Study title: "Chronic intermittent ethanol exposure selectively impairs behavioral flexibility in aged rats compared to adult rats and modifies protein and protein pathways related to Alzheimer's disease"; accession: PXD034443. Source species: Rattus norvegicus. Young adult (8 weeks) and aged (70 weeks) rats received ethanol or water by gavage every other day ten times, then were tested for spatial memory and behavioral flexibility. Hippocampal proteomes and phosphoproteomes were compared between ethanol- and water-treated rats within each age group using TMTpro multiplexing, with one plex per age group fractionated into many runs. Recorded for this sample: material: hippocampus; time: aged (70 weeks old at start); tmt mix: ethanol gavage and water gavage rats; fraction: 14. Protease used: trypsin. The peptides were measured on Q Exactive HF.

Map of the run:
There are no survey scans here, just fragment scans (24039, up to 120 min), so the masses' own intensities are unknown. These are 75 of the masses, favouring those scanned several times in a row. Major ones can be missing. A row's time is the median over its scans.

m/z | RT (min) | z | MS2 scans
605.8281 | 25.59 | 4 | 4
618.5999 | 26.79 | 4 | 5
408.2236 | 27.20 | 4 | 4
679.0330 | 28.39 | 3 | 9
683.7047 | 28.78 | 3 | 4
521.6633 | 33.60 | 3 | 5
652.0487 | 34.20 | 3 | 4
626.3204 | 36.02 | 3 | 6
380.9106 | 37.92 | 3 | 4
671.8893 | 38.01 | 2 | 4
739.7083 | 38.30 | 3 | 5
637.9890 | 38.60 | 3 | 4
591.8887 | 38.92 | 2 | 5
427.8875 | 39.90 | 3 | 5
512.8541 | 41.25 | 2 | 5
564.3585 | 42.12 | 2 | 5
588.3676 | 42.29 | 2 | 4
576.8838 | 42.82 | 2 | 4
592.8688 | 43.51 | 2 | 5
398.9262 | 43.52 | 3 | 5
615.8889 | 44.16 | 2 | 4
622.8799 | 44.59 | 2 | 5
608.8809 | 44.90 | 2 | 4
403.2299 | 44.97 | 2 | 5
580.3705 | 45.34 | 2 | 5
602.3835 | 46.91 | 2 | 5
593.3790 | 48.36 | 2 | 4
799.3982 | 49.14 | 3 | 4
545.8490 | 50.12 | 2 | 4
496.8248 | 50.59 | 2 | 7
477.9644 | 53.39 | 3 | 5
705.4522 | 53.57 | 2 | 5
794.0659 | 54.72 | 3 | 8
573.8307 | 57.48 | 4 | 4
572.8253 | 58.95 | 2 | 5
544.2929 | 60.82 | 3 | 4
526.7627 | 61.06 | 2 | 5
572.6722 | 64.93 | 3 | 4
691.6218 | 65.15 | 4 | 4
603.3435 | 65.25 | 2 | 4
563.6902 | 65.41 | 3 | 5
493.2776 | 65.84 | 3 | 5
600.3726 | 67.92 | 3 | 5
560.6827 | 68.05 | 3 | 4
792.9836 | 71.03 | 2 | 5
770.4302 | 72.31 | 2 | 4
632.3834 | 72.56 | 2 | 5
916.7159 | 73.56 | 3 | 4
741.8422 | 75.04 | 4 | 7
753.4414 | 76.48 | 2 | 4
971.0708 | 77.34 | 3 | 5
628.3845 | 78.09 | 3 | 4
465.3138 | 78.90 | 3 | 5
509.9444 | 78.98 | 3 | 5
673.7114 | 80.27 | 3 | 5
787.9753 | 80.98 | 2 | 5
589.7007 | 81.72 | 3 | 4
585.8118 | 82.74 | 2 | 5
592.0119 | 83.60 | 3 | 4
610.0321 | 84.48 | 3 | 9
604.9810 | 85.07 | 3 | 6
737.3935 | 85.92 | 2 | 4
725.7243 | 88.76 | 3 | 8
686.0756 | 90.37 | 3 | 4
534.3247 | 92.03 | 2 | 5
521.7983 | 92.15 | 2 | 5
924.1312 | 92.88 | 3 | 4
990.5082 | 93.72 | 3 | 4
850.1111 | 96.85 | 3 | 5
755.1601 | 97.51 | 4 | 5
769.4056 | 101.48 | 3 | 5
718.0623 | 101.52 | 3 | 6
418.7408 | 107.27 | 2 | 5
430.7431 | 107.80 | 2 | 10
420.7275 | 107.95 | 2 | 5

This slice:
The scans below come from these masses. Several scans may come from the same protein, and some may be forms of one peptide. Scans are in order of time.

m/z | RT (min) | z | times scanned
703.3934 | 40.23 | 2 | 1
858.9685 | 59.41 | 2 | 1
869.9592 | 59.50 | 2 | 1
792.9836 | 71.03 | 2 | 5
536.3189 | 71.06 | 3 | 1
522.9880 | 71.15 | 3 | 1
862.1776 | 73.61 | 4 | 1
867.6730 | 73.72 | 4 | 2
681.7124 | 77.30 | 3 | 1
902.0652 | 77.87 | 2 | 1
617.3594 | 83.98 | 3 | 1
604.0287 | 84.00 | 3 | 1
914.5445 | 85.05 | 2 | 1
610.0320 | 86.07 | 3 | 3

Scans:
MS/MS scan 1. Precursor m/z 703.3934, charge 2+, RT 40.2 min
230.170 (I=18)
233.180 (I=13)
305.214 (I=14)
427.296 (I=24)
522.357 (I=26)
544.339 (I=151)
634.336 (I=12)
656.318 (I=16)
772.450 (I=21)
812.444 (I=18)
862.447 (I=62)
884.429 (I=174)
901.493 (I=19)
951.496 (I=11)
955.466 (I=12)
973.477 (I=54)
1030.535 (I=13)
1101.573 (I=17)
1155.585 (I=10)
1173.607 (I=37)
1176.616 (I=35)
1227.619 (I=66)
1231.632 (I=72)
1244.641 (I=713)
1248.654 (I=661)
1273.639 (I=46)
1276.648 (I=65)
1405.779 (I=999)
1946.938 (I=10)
Top hit: [+304.2071]-AEEIDAK[+304.2071] with a sodium ion in place of a proton (+21.982 Da); the site is not settled [tentative, 40%]
Source protein: V-type proton ATPase subunit E 1 (Atp6v1e1, Q6PCU2), if the peptide is right
Assigned peaks: 305.214: intact tag | 522.357: y2 | 634.336: b3 | 772.450: y4 | 884.429: b5 | 901.493: y5 | 955.466: b6 | 1030.535: y6 | 1405.779: prec

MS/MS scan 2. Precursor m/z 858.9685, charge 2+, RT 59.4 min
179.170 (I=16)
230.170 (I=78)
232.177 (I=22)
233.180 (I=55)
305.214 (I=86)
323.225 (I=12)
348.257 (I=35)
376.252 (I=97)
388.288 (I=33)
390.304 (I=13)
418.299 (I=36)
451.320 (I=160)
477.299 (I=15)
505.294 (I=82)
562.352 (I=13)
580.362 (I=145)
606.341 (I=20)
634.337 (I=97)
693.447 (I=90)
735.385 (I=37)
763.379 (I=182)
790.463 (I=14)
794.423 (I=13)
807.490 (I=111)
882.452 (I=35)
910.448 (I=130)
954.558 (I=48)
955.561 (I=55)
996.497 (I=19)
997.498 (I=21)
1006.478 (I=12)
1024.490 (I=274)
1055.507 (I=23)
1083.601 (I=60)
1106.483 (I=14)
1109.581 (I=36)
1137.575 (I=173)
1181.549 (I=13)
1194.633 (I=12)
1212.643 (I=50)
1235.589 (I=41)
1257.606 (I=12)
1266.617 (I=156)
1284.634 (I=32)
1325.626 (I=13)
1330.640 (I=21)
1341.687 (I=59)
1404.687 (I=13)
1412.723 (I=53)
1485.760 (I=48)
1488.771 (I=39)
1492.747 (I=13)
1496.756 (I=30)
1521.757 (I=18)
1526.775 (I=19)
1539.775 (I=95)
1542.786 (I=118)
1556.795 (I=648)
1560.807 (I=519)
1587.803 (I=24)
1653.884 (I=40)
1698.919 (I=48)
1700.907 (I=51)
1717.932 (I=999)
Top hit: [+304.2071]-AEEEFNIEK[+304.2071] [firm, 99%]
Source protein: V-type proton ATPase subunit E 1 (Atp6v1e1, Q6PCU2)
Assigned peaks: 305.214: intact tag | 348.257: a1 | 376.252: b1 | 451.320: y1 | 477.299: a2 | 505.294: b2 | 562.352: y2-H2O | 580.362: y2 | 606.341: a3 | 634.337: b3 | 693.447: y3 | 735.385: a4 | 763.379: b4 | 790.463: y4-NH3 | 807.490: y4 | 882.452: a5 | 910.448: b5 | 954.558: y5 | 955.561: y5 M+1 | 996.497: a6 | 997.498: a6 M+1 | 1006.478: b6-H2O | 1024.490: b6 | 1083.601: y6 | 1109.581: a7 | 1137.575: b7 | 1194.633: y7-H2O | 1212.643: y7 | 1266.617: b8 | 1341.687: y8

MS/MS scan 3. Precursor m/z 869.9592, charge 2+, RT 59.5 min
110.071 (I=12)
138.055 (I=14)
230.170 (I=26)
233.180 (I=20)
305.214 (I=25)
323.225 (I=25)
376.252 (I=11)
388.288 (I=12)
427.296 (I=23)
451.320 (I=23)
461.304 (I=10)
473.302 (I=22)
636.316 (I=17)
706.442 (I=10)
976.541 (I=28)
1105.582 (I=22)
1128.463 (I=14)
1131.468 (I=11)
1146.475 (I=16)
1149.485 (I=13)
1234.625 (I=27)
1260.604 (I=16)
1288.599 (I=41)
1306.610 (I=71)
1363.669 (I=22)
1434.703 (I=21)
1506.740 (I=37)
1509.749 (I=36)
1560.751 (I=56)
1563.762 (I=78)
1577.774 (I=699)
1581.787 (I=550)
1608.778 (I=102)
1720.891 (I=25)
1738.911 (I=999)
Top hit: [+304.2071]-AEEEFNIEK[+304.2071] + a sodium ion in place of a proton (+21.982 Da) (site open) [tentative, 40%]
Source protein: V-type proton ATPase subunit E 1 (Atp6v1e1, Q6PCU2), if the peptide is right
Assigned peaks: 305.214: intact tag | 376.252: b1 | 451.320: y1 | 976.541: y5 | 1105.582: y6 | 1234.625: y7 | 1260.604: a8 | 1288.599: b8 | 1363.669: y8 | 1738.911: prec

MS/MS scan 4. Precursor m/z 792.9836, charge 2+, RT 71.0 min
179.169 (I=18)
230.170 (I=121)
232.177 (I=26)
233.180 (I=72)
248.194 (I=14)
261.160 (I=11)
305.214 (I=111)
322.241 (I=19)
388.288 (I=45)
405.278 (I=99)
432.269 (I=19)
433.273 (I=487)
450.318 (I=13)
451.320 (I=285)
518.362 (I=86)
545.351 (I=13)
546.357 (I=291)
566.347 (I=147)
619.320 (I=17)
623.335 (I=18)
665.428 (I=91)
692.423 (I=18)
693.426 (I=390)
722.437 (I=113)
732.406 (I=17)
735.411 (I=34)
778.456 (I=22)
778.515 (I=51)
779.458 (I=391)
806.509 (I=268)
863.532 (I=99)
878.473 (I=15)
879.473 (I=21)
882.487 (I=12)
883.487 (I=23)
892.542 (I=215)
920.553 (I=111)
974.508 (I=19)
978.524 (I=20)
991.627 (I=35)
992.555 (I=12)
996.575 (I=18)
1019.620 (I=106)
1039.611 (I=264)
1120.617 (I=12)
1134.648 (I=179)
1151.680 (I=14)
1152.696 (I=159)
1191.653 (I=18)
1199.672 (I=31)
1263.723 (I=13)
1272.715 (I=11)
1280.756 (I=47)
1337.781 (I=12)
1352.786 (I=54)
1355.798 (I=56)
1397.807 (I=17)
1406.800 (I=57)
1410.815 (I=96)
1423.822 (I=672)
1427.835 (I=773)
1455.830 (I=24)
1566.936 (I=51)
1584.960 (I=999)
Top hit: [+304.2071]-QIFLGGVDK[+304.2071] [firm, 99%]
Source protein: ADP/ATP translocase 2 (Slc25a5, Q09073)
Assigned peaks: 261.160: internal IF | 305.214: intact tag | 405.278: a1 | 433.273: b1 | 451.320: y1 | 518.362: a2 | 546.357: b2 | 566.347: y2 | 693.426: b3 | 722.437: y4 | 778.515: a4 | 779.458: y5 | 806.509: b4 | 863.532: b5 | 892.542: y6 | 920.553: b6 | 991.627: a7 | 1019.620: b7 | 1039.611: y7 | 1134.648: b8 | 1152.696: y8 | 1584.960: prec

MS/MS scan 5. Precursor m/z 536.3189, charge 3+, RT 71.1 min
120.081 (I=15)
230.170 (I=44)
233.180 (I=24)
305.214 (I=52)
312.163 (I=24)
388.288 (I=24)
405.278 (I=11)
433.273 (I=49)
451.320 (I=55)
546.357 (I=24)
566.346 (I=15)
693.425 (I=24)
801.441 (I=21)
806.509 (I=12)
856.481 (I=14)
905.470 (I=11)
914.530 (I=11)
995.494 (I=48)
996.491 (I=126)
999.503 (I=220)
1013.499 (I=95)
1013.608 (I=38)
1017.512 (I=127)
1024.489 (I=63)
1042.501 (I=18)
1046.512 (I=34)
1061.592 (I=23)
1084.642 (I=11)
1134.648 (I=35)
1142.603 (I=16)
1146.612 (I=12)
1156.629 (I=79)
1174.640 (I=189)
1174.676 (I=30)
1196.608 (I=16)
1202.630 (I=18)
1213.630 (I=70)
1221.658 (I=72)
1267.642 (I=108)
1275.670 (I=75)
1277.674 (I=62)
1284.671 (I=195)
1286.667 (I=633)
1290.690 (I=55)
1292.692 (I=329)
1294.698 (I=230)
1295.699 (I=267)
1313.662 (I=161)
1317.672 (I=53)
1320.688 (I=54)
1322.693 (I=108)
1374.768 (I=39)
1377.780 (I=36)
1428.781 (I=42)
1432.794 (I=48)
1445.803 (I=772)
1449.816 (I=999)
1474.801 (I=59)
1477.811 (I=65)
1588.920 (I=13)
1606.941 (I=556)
Top hit: [+304.2071]-QIFLGGVDK[+304.2071] and a sodium ion in place of a proton (+21.982 Da), position not fixed by the fragments [tentative, 40%]
Source protein: ADP/ATP translocase 2 (Slc25a5, Q09073), if the peptide is right
Assigned peaks: 120.081: imm(F) | 305.214: intact tag | 405.278: a1 | 433.273: b1 | 451.320: y1 | 546.357: b2 | 693.425: b3 | 801.441: y5 | 806.509: b4 | 914.530: y6 | 1061.592: y7 | 1156.629: b8 | 1174.676: y8 | 1606.941: prec

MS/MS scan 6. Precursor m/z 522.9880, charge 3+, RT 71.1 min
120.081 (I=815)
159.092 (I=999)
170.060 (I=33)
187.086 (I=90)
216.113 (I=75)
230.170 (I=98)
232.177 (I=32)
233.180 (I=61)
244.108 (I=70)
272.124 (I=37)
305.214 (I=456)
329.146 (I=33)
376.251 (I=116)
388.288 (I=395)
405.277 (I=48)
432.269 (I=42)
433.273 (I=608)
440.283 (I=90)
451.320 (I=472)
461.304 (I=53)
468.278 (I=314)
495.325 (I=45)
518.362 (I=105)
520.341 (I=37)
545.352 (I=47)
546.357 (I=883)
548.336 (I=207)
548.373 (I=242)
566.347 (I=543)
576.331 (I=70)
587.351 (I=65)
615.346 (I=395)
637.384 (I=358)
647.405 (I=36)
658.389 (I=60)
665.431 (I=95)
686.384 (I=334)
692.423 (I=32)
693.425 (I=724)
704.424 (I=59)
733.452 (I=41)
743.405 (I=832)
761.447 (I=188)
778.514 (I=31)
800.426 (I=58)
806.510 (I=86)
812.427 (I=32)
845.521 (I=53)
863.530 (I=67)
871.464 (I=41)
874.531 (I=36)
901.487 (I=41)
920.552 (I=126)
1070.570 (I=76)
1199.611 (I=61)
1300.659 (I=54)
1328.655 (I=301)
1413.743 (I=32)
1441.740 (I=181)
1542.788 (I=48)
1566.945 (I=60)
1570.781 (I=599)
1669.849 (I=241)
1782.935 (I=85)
Relative to scan 4, this peptide measures about 18.01 Da lighter. The peaks in common include scan 4's b1, b2, b3, b4, b5, b6 and y1. Shifted by that mass: scan 4's y2 to 548.336, y4 to 704.424, y5 to 761.447, y6 to 874.531.
Top hit: [+304.2071]-QIFLGGVD[-18.0106]K[+304.2071] [tentative, 55%]
Source protein: ADP/ATP translocase 2 (Slc25a5, Q09073), if the peptide is right
Assigned peaks: 120.081: imm(F) | 305.214: intact tag | 405.277: a1 | 433.273: b1 | 451.320: y1 | 518.362: a2 | 546.357: b2 | 548.336: y2 | 647.405: y3 | 665.431: a3 | 693.425: b3 | 704.424: y4 | 761.447: y5 | 778.514: a4 | 806.510: b4 | 845.521: b5-H2O | 863.530: b5 | 874.531: y6 | 920.552: b6 | 1566.945: prec

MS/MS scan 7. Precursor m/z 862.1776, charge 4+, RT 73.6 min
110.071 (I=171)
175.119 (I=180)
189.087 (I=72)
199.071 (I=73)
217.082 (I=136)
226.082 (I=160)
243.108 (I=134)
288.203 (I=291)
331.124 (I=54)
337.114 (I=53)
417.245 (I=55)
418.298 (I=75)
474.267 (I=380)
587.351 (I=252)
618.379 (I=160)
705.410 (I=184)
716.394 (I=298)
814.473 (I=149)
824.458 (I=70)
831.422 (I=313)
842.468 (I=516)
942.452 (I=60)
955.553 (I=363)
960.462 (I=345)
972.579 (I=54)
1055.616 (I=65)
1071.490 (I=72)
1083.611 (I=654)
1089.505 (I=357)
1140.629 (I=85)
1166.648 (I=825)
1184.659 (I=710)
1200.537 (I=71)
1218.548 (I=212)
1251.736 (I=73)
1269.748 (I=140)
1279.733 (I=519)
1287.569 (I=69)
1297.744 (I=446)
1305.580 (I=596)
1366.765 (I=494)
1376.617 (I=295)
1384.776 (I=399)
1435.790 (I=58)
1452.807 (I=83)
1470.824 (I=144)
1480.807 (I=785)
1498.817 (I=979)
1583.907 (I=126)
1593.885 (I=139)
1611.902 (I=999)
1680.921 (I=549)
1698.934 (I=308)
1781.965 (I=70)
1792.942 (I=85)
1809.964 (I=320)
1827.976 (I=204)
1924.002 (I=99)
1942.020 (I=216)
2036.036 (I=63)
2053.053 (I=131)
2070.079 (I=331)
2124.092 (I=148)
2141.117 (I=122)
Top hit: [+304.2071]-IAESHLQTISNLSENQASEEEDELGELR [firm, 99%]
Source protein: Protein phosphatase 1 regulatory subunit 1B (Ppp1r1b, Q6J4I0)
Assigned peaks: 110.071: imm(H) | 175.119: y1 | 189.087: internal ES-CO | 199.071: internal ES-H2O | 217.082: internal ES | 243.108: internal NQ | 288.203: y2 | 331.124: internal SEN | 417.245: y3 | 418.298: b1 | 474.267: y4 | 587.351: y5 | 618.379: b3 | 705.410: b4 | 716.394: y6 | 814.473: a5 | 824.458: b5-H2O | 831.422: y7 | 842.468: b5 | 942.452: y8-H2O | 955.553: b6 | 960.462: y8 | 1055.616: a7 | 1071.490: y9-H2O | 1083.611: b7 | 1089.505: y9 | 1166.648: b8-H2O | 1184.659: b8 | 1200.537: y10-H2O | 1218.548: y10 | 1269.748: a9 | 1279.733: b9-H2O | 1287.569: y11-H2O | 1297.744: b9 | 1305.580: y11 | 1366.765: b10-H2O | 1376.617: y12 | 1384.776: b10 | 1470.824: a11 | 1480.807: b11-H2O | 1498.817: b11 | 1583.907: a12 | 1593.885: b12-H2O | 1611.902: b12 | 1680.921: b13-H2O | 1698.934: b13 | 1809.964: b14-H2O | 1827.976: b14 | 1924.002: b15-H2O | 1942.020: b15 | 2053.053: b16-NH3 | 2070.079: b16 | 2124.092: b17-NH3 | 2141.117: b17

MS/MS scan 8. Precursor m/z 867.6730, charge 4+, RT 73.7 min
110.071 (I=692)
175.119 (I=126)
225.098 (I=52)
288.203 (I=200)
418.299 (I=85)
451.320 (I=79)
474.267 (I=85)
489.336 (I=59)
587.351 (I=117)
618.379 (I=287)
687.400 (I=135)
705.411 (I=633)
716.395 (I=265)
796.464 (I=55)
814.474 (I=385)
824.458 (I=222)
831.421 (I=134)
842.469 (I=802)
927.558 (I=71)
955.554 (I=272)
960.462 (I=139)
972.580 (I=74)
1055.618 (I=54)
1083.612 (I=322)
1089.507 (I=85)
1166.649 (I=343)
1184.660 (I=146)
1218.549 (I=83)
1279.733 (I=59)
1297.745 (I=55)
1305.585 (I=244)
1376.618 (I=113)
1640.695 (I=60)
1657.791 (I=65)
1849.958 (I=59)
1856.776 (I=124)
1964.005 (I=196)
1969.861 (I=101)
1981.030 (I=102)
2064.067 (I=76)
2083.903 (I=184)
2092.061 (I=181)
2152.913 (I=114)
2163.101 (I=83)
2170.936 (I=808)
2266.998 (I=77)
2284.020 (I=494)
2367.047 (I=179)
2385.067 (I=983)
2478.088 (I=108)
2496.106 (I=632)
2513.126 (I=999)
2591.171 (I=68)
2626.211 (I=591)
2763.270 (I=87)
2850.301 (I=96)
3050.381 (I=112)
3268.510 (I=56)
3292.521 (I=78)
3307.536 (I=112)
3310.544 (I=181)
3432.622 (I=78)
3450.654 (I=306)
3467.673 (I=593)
Against scan 7, the neutral mass is about 21.98 Da heavier. The peaks in common include scan 7's y5, y6, y7, y8, y9, y10, y11 and y12. Moved by the same mass: that scan's b14 to 1849.958, b15 to 1964.005, b16 to 2092.061, b17 to 2163.101.
Top hit: [+304.2071]-IAESHLQTISNLSENQASEEEDELGELR with a sodium ion in place of a proton (+21.982 Da); the site is not settled [good, 90%]
Source protein: Protein phosphatase 1 regulatory subunit 1B (Ppp1r1b, Q6J4I0)
Assigned peaks: 110.071: imm(H) | 175.119: y1 | 225.098: internal SH | 288.203: y2 | 418.299: b1 | 474.267: y4 | 489.336: b2 | 587.351: y5 | 618.379: b3 | 687.400: b4-H2O | 705.411: b4 | 716.395: y6 | 814.474: a5 | 824.458: b5-H2O | 831.421: y7 | 842.469: b5 | 927.558: a6 | 955.554: b6 | 960.462: y8 | 1055.618: a7 | 1083.612: b7 | 1089.507: y9 | 1166.649: b8-H2O | 1184.660: b8 | 1218.549: y10 | 1279.733: b9-H2O | 1297.745: b9 | 1305.585: y11 | 1376.618: y12 | 1849.958: b14 | 1856.776: y16 | 1964.005: b15 | 1969.861: y17 | 2064.067: a16 | 2083.903: y18 | 2092.061: b16 | 2152.913: y19-H2O | 2163.101: b17 | 2170.936: y19 | 2266.998: y20-NH3 | 2284.020: y20 | 2367.047: y21-H2O | 2385.067: y21 | 2496.106: y22-NH3 | 2513.126: y22 | 2626.211: y23 | 2763.270: y24 | 2850.301: y25 | 3050.381: y27 | 3467.673: prec

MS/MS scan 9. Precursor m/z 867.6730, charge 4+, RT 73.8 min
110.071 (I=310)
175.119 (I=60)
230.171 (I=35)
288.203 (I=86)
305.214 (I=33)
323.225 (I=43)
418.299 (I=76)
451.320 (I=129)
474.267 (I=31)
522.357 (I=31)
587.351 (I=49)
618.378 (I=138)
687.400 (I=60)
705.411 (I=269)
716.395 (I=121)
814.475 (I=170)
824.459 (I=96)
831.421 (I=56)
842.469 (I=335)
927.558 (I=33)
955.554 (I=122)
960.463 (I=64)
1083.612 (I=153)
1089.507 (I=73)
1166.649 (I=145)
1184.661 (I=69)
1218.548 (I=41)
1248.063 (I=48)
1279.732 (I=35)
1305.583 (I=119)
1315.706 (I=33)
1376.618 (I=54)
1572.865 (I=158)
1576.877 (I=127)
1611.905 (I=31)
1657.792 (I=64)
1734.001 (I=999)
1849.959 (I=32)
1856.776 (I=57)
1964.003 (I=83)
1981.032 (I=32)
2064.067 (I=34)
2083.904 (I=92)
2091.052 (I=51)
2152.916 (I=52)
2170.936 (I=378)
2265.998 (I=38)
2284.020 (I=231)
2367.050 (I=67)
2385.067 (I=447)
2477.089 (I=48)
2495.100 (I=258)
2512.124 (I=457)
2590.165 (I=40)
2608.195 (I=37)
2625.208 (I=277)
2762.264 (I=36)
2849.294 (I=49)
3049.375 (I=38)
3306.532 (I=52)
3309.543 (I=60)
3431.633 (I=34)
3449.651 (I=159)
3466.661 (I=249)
Same precursor as scan 8 and at about the same time. The peaks in common include scan 8's y10, y11, y12, y16, y18, y19, y20 and y21.
Top hit: [+304.2071]-IAESHLQTISNLSENQASEEEDELGELR plus a sodium ion in place of a proton (+21.982 Da), site not determined [good, 90%]
Source protein: Protein phosphatase 1 regulatory subunit 1B (Ppp1r1b, Q6J4I0)
Assigned peaks: 110.071: imm(H) | 175.119: y1 | 288.203: y2 | 305.214: intact tag | 418.299: b1 | 474.267: y4 | 587.351: y5 | 618.378: b3 | 687.400: b4-H2O | 705.411: b4 | 716.395: y6 | 814.475: a5 | 824.459: b5-H2O | 831.421: y7 | 842.469: b5 | 927.558: a6 | 955.554: b6 | 960.463: y8 | 1083.612: b7 | 1089.507: y9 | 1166.649: b8-H2O | 1184.661: b8 | 1218.548: y10 | 1248.063: y22-H2O++ | 1279.732: b9-H2O | 1305.583: y11 | 1376.618: y12 | 1611.905: b12 | 1849.959: b14 | 1856.776: y16 | 1964.003: b15 | 2083.904: y18 | 2152.916: y19-H2O | 2170.936: y19 | 2265.998: y20-H2O | 2284.020: y20 | 2367.050: y21-H2O | 2385.067: y21 | 2495.100: y22-H2O | 2608.195: y23-H2O

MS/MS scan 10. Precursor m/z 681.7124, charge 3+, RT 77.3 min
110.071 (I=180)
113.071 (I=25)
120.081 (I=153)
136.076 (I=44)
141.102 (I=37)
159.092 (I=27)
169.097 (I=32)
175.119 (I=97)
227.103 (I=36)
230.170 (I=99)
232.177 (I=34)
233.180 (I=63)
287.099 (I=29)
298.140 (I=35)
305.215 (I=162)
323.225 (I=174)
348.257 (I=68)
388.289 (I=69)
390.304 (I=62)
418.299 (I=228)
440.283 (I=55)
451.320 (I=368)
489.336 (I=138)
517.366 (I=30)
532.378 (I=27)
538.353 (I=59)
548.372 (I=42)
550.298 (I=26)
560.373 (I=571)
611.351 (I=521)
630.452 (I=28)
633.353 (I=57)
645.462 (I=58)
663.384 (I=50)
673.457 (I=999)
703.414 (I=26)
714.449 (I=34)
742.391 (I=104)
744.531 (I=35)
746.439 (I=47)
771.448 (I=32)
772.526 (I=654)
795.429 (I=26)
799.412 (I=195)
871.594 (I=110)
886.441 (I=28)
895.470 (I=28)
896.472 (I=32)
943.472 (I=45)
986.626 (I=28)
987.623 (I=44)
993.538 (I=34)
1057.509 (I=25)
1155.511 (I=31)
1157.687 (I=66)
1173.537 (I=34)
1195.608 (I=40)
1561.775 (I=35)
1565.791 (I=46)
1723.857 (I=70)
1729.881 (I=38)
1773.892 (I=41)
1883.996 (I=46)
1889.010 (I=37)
Top hit: [+304.2071]-IAALVVDNGSGMC[+57.0215]K[+304.2071] [firm, 99%]
Source protein: Actin, cytoplasmic 1 (Actb, P60711)
Assigned peaks: 287.099: internal DNG | 305.215: intact tag | 390.304: a1 | 418.299: b1 | 451.320: y1 | 489.336: b2 | 532.378: a3 | 560.373: b3 | 611.351: y2 | 645.462: a4 | 673.457: b4 | 742.391: y3 | 744.531: a5 | 772.526: b5 | 799.412: y4 | 871.594: b6 | 886.441: y5 | 943.472: y6 | 986.626: b7 | 1057.509: y7 | 1155.511: y8-NH3 | 1157.687: b9

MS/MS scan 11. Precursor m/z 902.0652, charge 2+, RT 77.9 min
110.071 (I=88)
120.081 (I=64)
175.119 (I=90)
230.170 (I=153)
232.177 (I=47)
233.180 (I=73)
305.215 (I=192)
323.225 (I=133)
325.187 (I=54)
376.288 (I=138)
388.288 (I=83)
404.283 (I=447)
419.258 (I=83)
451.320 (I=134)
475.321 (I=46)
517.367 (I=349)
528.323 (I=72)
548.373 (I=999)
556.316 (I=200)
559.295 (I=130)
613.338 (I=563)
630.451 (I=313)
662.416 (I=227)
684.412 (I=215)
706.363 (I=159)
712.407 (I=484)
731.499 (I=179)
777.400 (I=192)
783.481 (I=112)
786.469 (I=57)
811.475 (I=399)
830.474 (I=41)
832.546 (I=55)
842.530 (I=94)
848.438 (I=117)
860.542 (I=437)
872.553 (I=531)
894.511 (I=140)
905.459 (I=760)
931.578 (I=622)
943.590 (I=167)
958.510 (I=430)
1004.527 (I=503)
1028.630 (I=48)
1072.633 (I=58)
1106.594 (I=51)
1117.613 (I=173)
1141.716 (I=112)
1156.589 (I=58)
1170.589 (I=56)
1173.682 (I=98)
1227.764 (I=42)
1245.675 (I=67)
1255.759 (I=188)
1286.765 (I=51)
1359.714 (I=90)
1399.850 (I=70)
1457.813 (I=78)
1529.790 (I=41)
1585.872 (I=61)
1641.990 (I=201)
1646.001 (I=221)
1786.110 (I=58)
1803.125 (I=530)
Top hit: [+304.2071]-VLLTEAPLNPK[+304.2071] [firm, 99%]
Source protein: Actin, cytoplasmic 1 (Actb, P60711) (or a close relative)
Assigned peaks: 305.215: intact tag | 325.187: internal PLN | 376.288: a1 | 404.283: b1 | 451.320: y1 | 517.367: b2 | 548.373: y2 | 630.451: b3 | 662.416: y3 | 731.499: b4 | 832.546: a5 | 842.530: b5-H2O | 860.542: b5 | 872.553: y5 | 931.578: b6 | 943.590: y6 | 1028.630: b7 | 1072.633: y7 | 1141.716: b8 | 1173.682: y8 | 1227.764: a9 | 1255.759: b9 | 1286.765: y9 | 1399.850: y10 | 1803.125: prec

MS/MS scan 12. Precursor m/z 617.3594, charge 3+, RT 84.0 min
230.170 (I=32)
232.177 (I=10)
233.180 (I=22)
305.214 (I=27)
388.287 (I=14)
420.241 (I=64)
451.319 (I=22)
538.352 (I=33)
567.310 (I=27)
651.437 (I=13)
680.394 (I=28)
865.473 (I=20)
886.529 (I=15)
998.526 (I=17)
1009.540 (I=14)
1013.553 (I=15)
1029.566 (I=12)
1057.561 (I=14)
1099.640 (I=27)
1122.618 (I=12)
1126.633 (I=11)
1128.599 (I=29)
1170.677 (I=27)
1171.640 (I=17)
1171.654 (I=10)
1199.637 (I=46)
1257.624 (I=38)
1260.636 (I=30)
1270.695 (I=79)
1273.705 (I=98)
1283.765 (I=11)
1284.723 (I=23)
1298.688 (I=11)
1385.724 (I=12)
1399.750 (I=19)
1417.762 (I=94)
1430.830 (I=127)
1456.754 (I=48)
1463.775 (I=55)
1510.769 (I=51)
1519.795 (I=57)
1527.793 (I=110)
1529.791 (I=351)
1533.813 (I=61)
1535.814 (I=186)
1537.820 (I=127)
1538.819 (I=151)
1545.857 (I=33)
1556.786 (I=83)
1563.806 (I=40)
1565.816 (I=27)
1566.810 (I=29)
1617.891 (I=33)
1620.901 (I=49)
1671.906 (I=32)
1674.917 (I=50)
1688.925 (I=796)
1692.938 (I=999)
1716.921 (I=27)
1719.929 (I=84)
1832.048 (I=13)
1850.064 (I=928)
Top hit: not identified

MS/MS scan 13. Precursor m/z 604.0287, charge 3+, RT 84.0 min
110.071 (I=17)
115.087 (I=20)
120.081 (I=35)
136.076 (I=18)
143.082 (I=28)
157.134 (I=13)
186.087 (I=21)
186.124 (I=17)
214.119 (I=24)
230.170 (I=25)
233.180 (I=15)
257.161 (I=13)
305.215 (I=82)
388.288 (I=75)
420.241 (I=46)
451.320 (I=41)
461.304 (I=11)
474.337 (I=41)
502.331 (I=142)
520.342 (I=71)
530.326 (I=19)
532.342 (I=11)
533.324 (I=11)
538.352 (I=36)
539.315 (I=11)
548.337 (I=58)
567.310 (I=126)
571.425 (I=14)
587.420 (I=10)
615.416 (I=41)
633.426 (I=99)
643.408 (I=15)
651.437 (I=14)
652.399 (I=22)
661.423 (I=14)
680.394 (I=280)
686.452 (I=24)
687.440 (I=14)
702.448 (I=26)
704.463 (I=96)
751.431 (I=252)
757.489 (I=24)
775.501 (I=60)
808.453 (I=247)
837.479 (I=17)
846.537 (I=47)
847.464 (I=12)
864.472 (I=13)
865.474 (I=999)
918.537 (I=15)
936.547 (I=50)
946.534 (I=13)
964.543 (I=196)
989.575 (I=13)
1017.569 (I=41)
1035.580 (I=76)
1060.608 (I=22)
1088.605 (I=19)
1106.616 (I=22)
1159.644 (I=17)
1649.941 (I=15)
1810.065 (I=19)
Top hit: unassigned

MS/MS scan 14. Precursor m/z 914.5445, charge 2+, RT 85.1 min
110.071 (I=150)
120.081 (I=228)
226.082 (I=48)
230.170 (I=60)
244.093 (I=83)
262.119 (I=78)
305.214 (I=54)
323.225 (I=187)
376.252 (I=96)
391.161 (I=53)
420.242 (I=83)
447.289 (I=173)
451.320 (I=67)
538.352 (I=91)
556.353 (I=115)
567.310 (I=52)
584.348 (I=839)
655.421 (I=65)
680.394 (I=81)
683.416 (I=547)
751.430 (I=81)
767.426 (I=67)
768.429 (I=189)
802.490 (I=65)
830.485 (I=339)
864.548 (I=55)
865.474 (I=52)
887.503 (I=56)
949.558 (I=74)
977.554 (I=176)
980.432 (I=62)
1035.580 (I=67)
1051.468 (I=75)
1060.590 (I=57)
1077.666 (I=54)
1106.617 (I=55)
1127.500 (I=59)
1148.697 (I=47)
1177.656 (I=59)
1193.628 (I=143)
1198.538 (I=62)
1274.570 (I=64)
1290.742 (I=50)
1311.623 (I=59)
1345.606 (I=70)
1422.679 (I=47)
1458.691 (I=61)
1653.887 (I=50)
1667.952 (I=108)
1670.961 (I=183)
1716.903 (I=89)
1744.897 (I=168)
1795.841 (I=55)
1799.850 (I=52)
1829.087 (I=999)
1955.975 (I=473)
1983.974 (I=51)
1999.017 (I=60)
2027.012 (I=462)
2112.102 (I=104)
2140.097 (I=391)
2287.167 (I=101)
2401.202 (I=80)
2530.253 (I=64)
Top hit: [+304.2071]-DFLAGGVAAAISK[+304.2071] [good, 90%]
Source protein: ADP/ATP translocase 2 (Slc25a5, Q09073)
Assigned peaks: 120.081: imm(F) | 305.214: intact tag | 420.242: b1 | 451.320: y1 | 538.352: y2 | 567.310: b2 | 680.394: b3 | 751.430: b4 | 864.548: y6 | 865.474: b6 | 1035.580: b8 | 1077.666: y9 | 1106.617: b9 | 1148.697: y10 | 1177.656: b10 | 1290.742: b11

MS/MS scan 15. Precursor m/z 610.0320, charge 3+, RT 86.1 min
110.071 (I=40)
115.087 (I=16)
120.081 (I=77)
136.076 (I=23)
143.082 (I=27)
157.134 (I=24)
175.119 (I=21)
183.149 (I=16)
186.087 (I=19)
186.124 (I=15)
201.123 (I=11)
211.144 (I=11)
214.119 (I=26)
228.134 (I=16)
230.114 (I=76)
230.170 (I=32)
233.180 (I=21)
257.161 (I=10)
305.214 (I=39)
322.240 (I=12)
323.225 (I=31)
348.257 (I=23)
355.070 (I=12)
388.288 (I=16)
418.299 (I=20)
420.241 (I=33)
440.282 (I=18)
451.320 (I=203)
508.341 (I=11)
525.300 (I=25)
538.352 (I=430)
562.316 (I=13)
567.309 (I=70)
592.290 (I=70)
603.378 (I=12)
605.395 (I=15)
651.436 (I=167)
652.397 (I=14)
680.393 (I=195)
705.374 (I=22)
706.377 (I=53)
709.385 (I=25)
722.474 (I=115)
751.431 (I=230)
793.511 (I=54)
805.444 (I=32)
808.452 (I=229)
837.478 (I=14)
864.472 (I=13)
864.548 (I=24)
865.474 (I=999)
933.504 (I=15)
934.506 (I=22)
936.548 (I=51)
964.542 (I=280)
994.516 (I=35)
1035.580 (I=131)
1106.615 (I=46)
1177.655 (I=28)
Same neutral mass as scan 14, at another charge. Shared peaks include scan 14's b4, b6, b8, b9, b10, y1, y2 and y6.
Top hit: [+304.2071]-DFLAGGVAAAISK[+304.2071] [firm, 99%]
Source protein: ADP/ATP translocase 2 (Slc25a5, Q09073)
Assigned peaks: 115.087: internal AA-CO | 120.081: imm(F) | 143.082: internal AA | 186.087: internal AGG | 201.123: internal IS | 214.119: internal GGV | 228.134: internal GVA | 305.214: intact tag | 420.241: b1 | 451.320: y1 | 538.352: y2 | 567.309: b2 | 651.436: y3 | 652.397: a3 | 680.393: b3 | 722.474: y4 | 751.431: b4 | 793.511: y5 | 808.452: b5 | 837.478: a6 | 864.548: y6 | 865.474: b6 | 936.548: a7 | 964.542: b7 | 1035.580: b8 | 1106.615: b9 | 1177.655: b10

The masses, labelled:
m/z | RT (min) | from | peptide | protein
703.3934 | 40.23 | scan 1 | [+304.2071]-AEEIDAK[+304.2071] with a sodium ion in place of a proton (+21.982 Da) (unlocalised) (only a guess) | Atp6v1e1, if the peptide is right
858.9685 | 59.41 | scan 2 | [+304.2071]-AEEEFNIEK[+304.2071] | Atp6v1e1
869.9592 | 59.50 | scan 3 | [+304.2071]-AEEEFNIEK[+304.2071] + a sodium ion in place of a proton (+21.982 Da) (site open) (only a guess) | Atp6v1e1, if the peptide is right
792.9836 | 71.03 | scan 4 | [+304.2071]-QIFLGGVDK[+304.2071] | Slc25a5
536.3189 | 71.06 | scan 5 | [+304.2071]-QIFLGGVDK[+304.2071] and a sodium ion in place of a proton (+21.982 Da), position not fixed by the fragments (only a guess) | Slc25a5, if the peptide is right
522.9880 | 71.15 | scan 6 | [+304.2071]-QIFLGGVD[-18.0106]K[+304.2071] (uncertain) | Slc25a5, if the peptide is right
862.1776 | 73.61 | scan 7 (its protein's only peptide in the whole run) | [+304.2071]-IAESHLQTISNLSENQASEEEDELGELR | Ppp1r1b (rests on one peptide)
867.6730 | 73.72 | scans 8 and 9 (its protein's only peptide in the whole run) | [+304.2071]-IAESHLQTISNLSENQASEEEDELGELR with a sodium ion in place of a proton (+21.982 Da) (unlocalised) | Ppp1r1b (rests on one peptide)
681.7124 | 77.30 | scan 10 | [+304.2071]-IAALVVDNGSGMC[+57.0215]K[+304.2071] | Actb
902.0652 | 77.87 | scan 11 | [+304.2071]-VLLTEAPLNPK[+304.2071] | Actb (or a close relative)
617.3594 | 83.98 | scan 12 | unknown | -
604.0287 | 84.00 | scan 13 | unknown | -
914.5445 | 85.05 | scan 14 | [+304.2071]-DFLAGGVAAAISK[+304.2071] | Slc25a5
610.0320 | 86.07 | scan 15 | [+304.2071]-DFLAGGVAAAISK[+304.2071] | Slc25a5

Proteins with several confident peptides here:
- Scans 4, 14 and 15: 2 peptides of ADP/ATP translocase 2 (Slc25a5, Q09073). These scans cover residues 11-23 and 97-105 of its 298 residues. Scans 5 and 6 may belong here too.
- Scans 10 and 11: 2 peptides of Actin, cytoplasmic 1 (Actb, P60711). These scans cover residues 5-18 and 103-113 of its 375 residues. 1 of the peptides could also come from a close relative.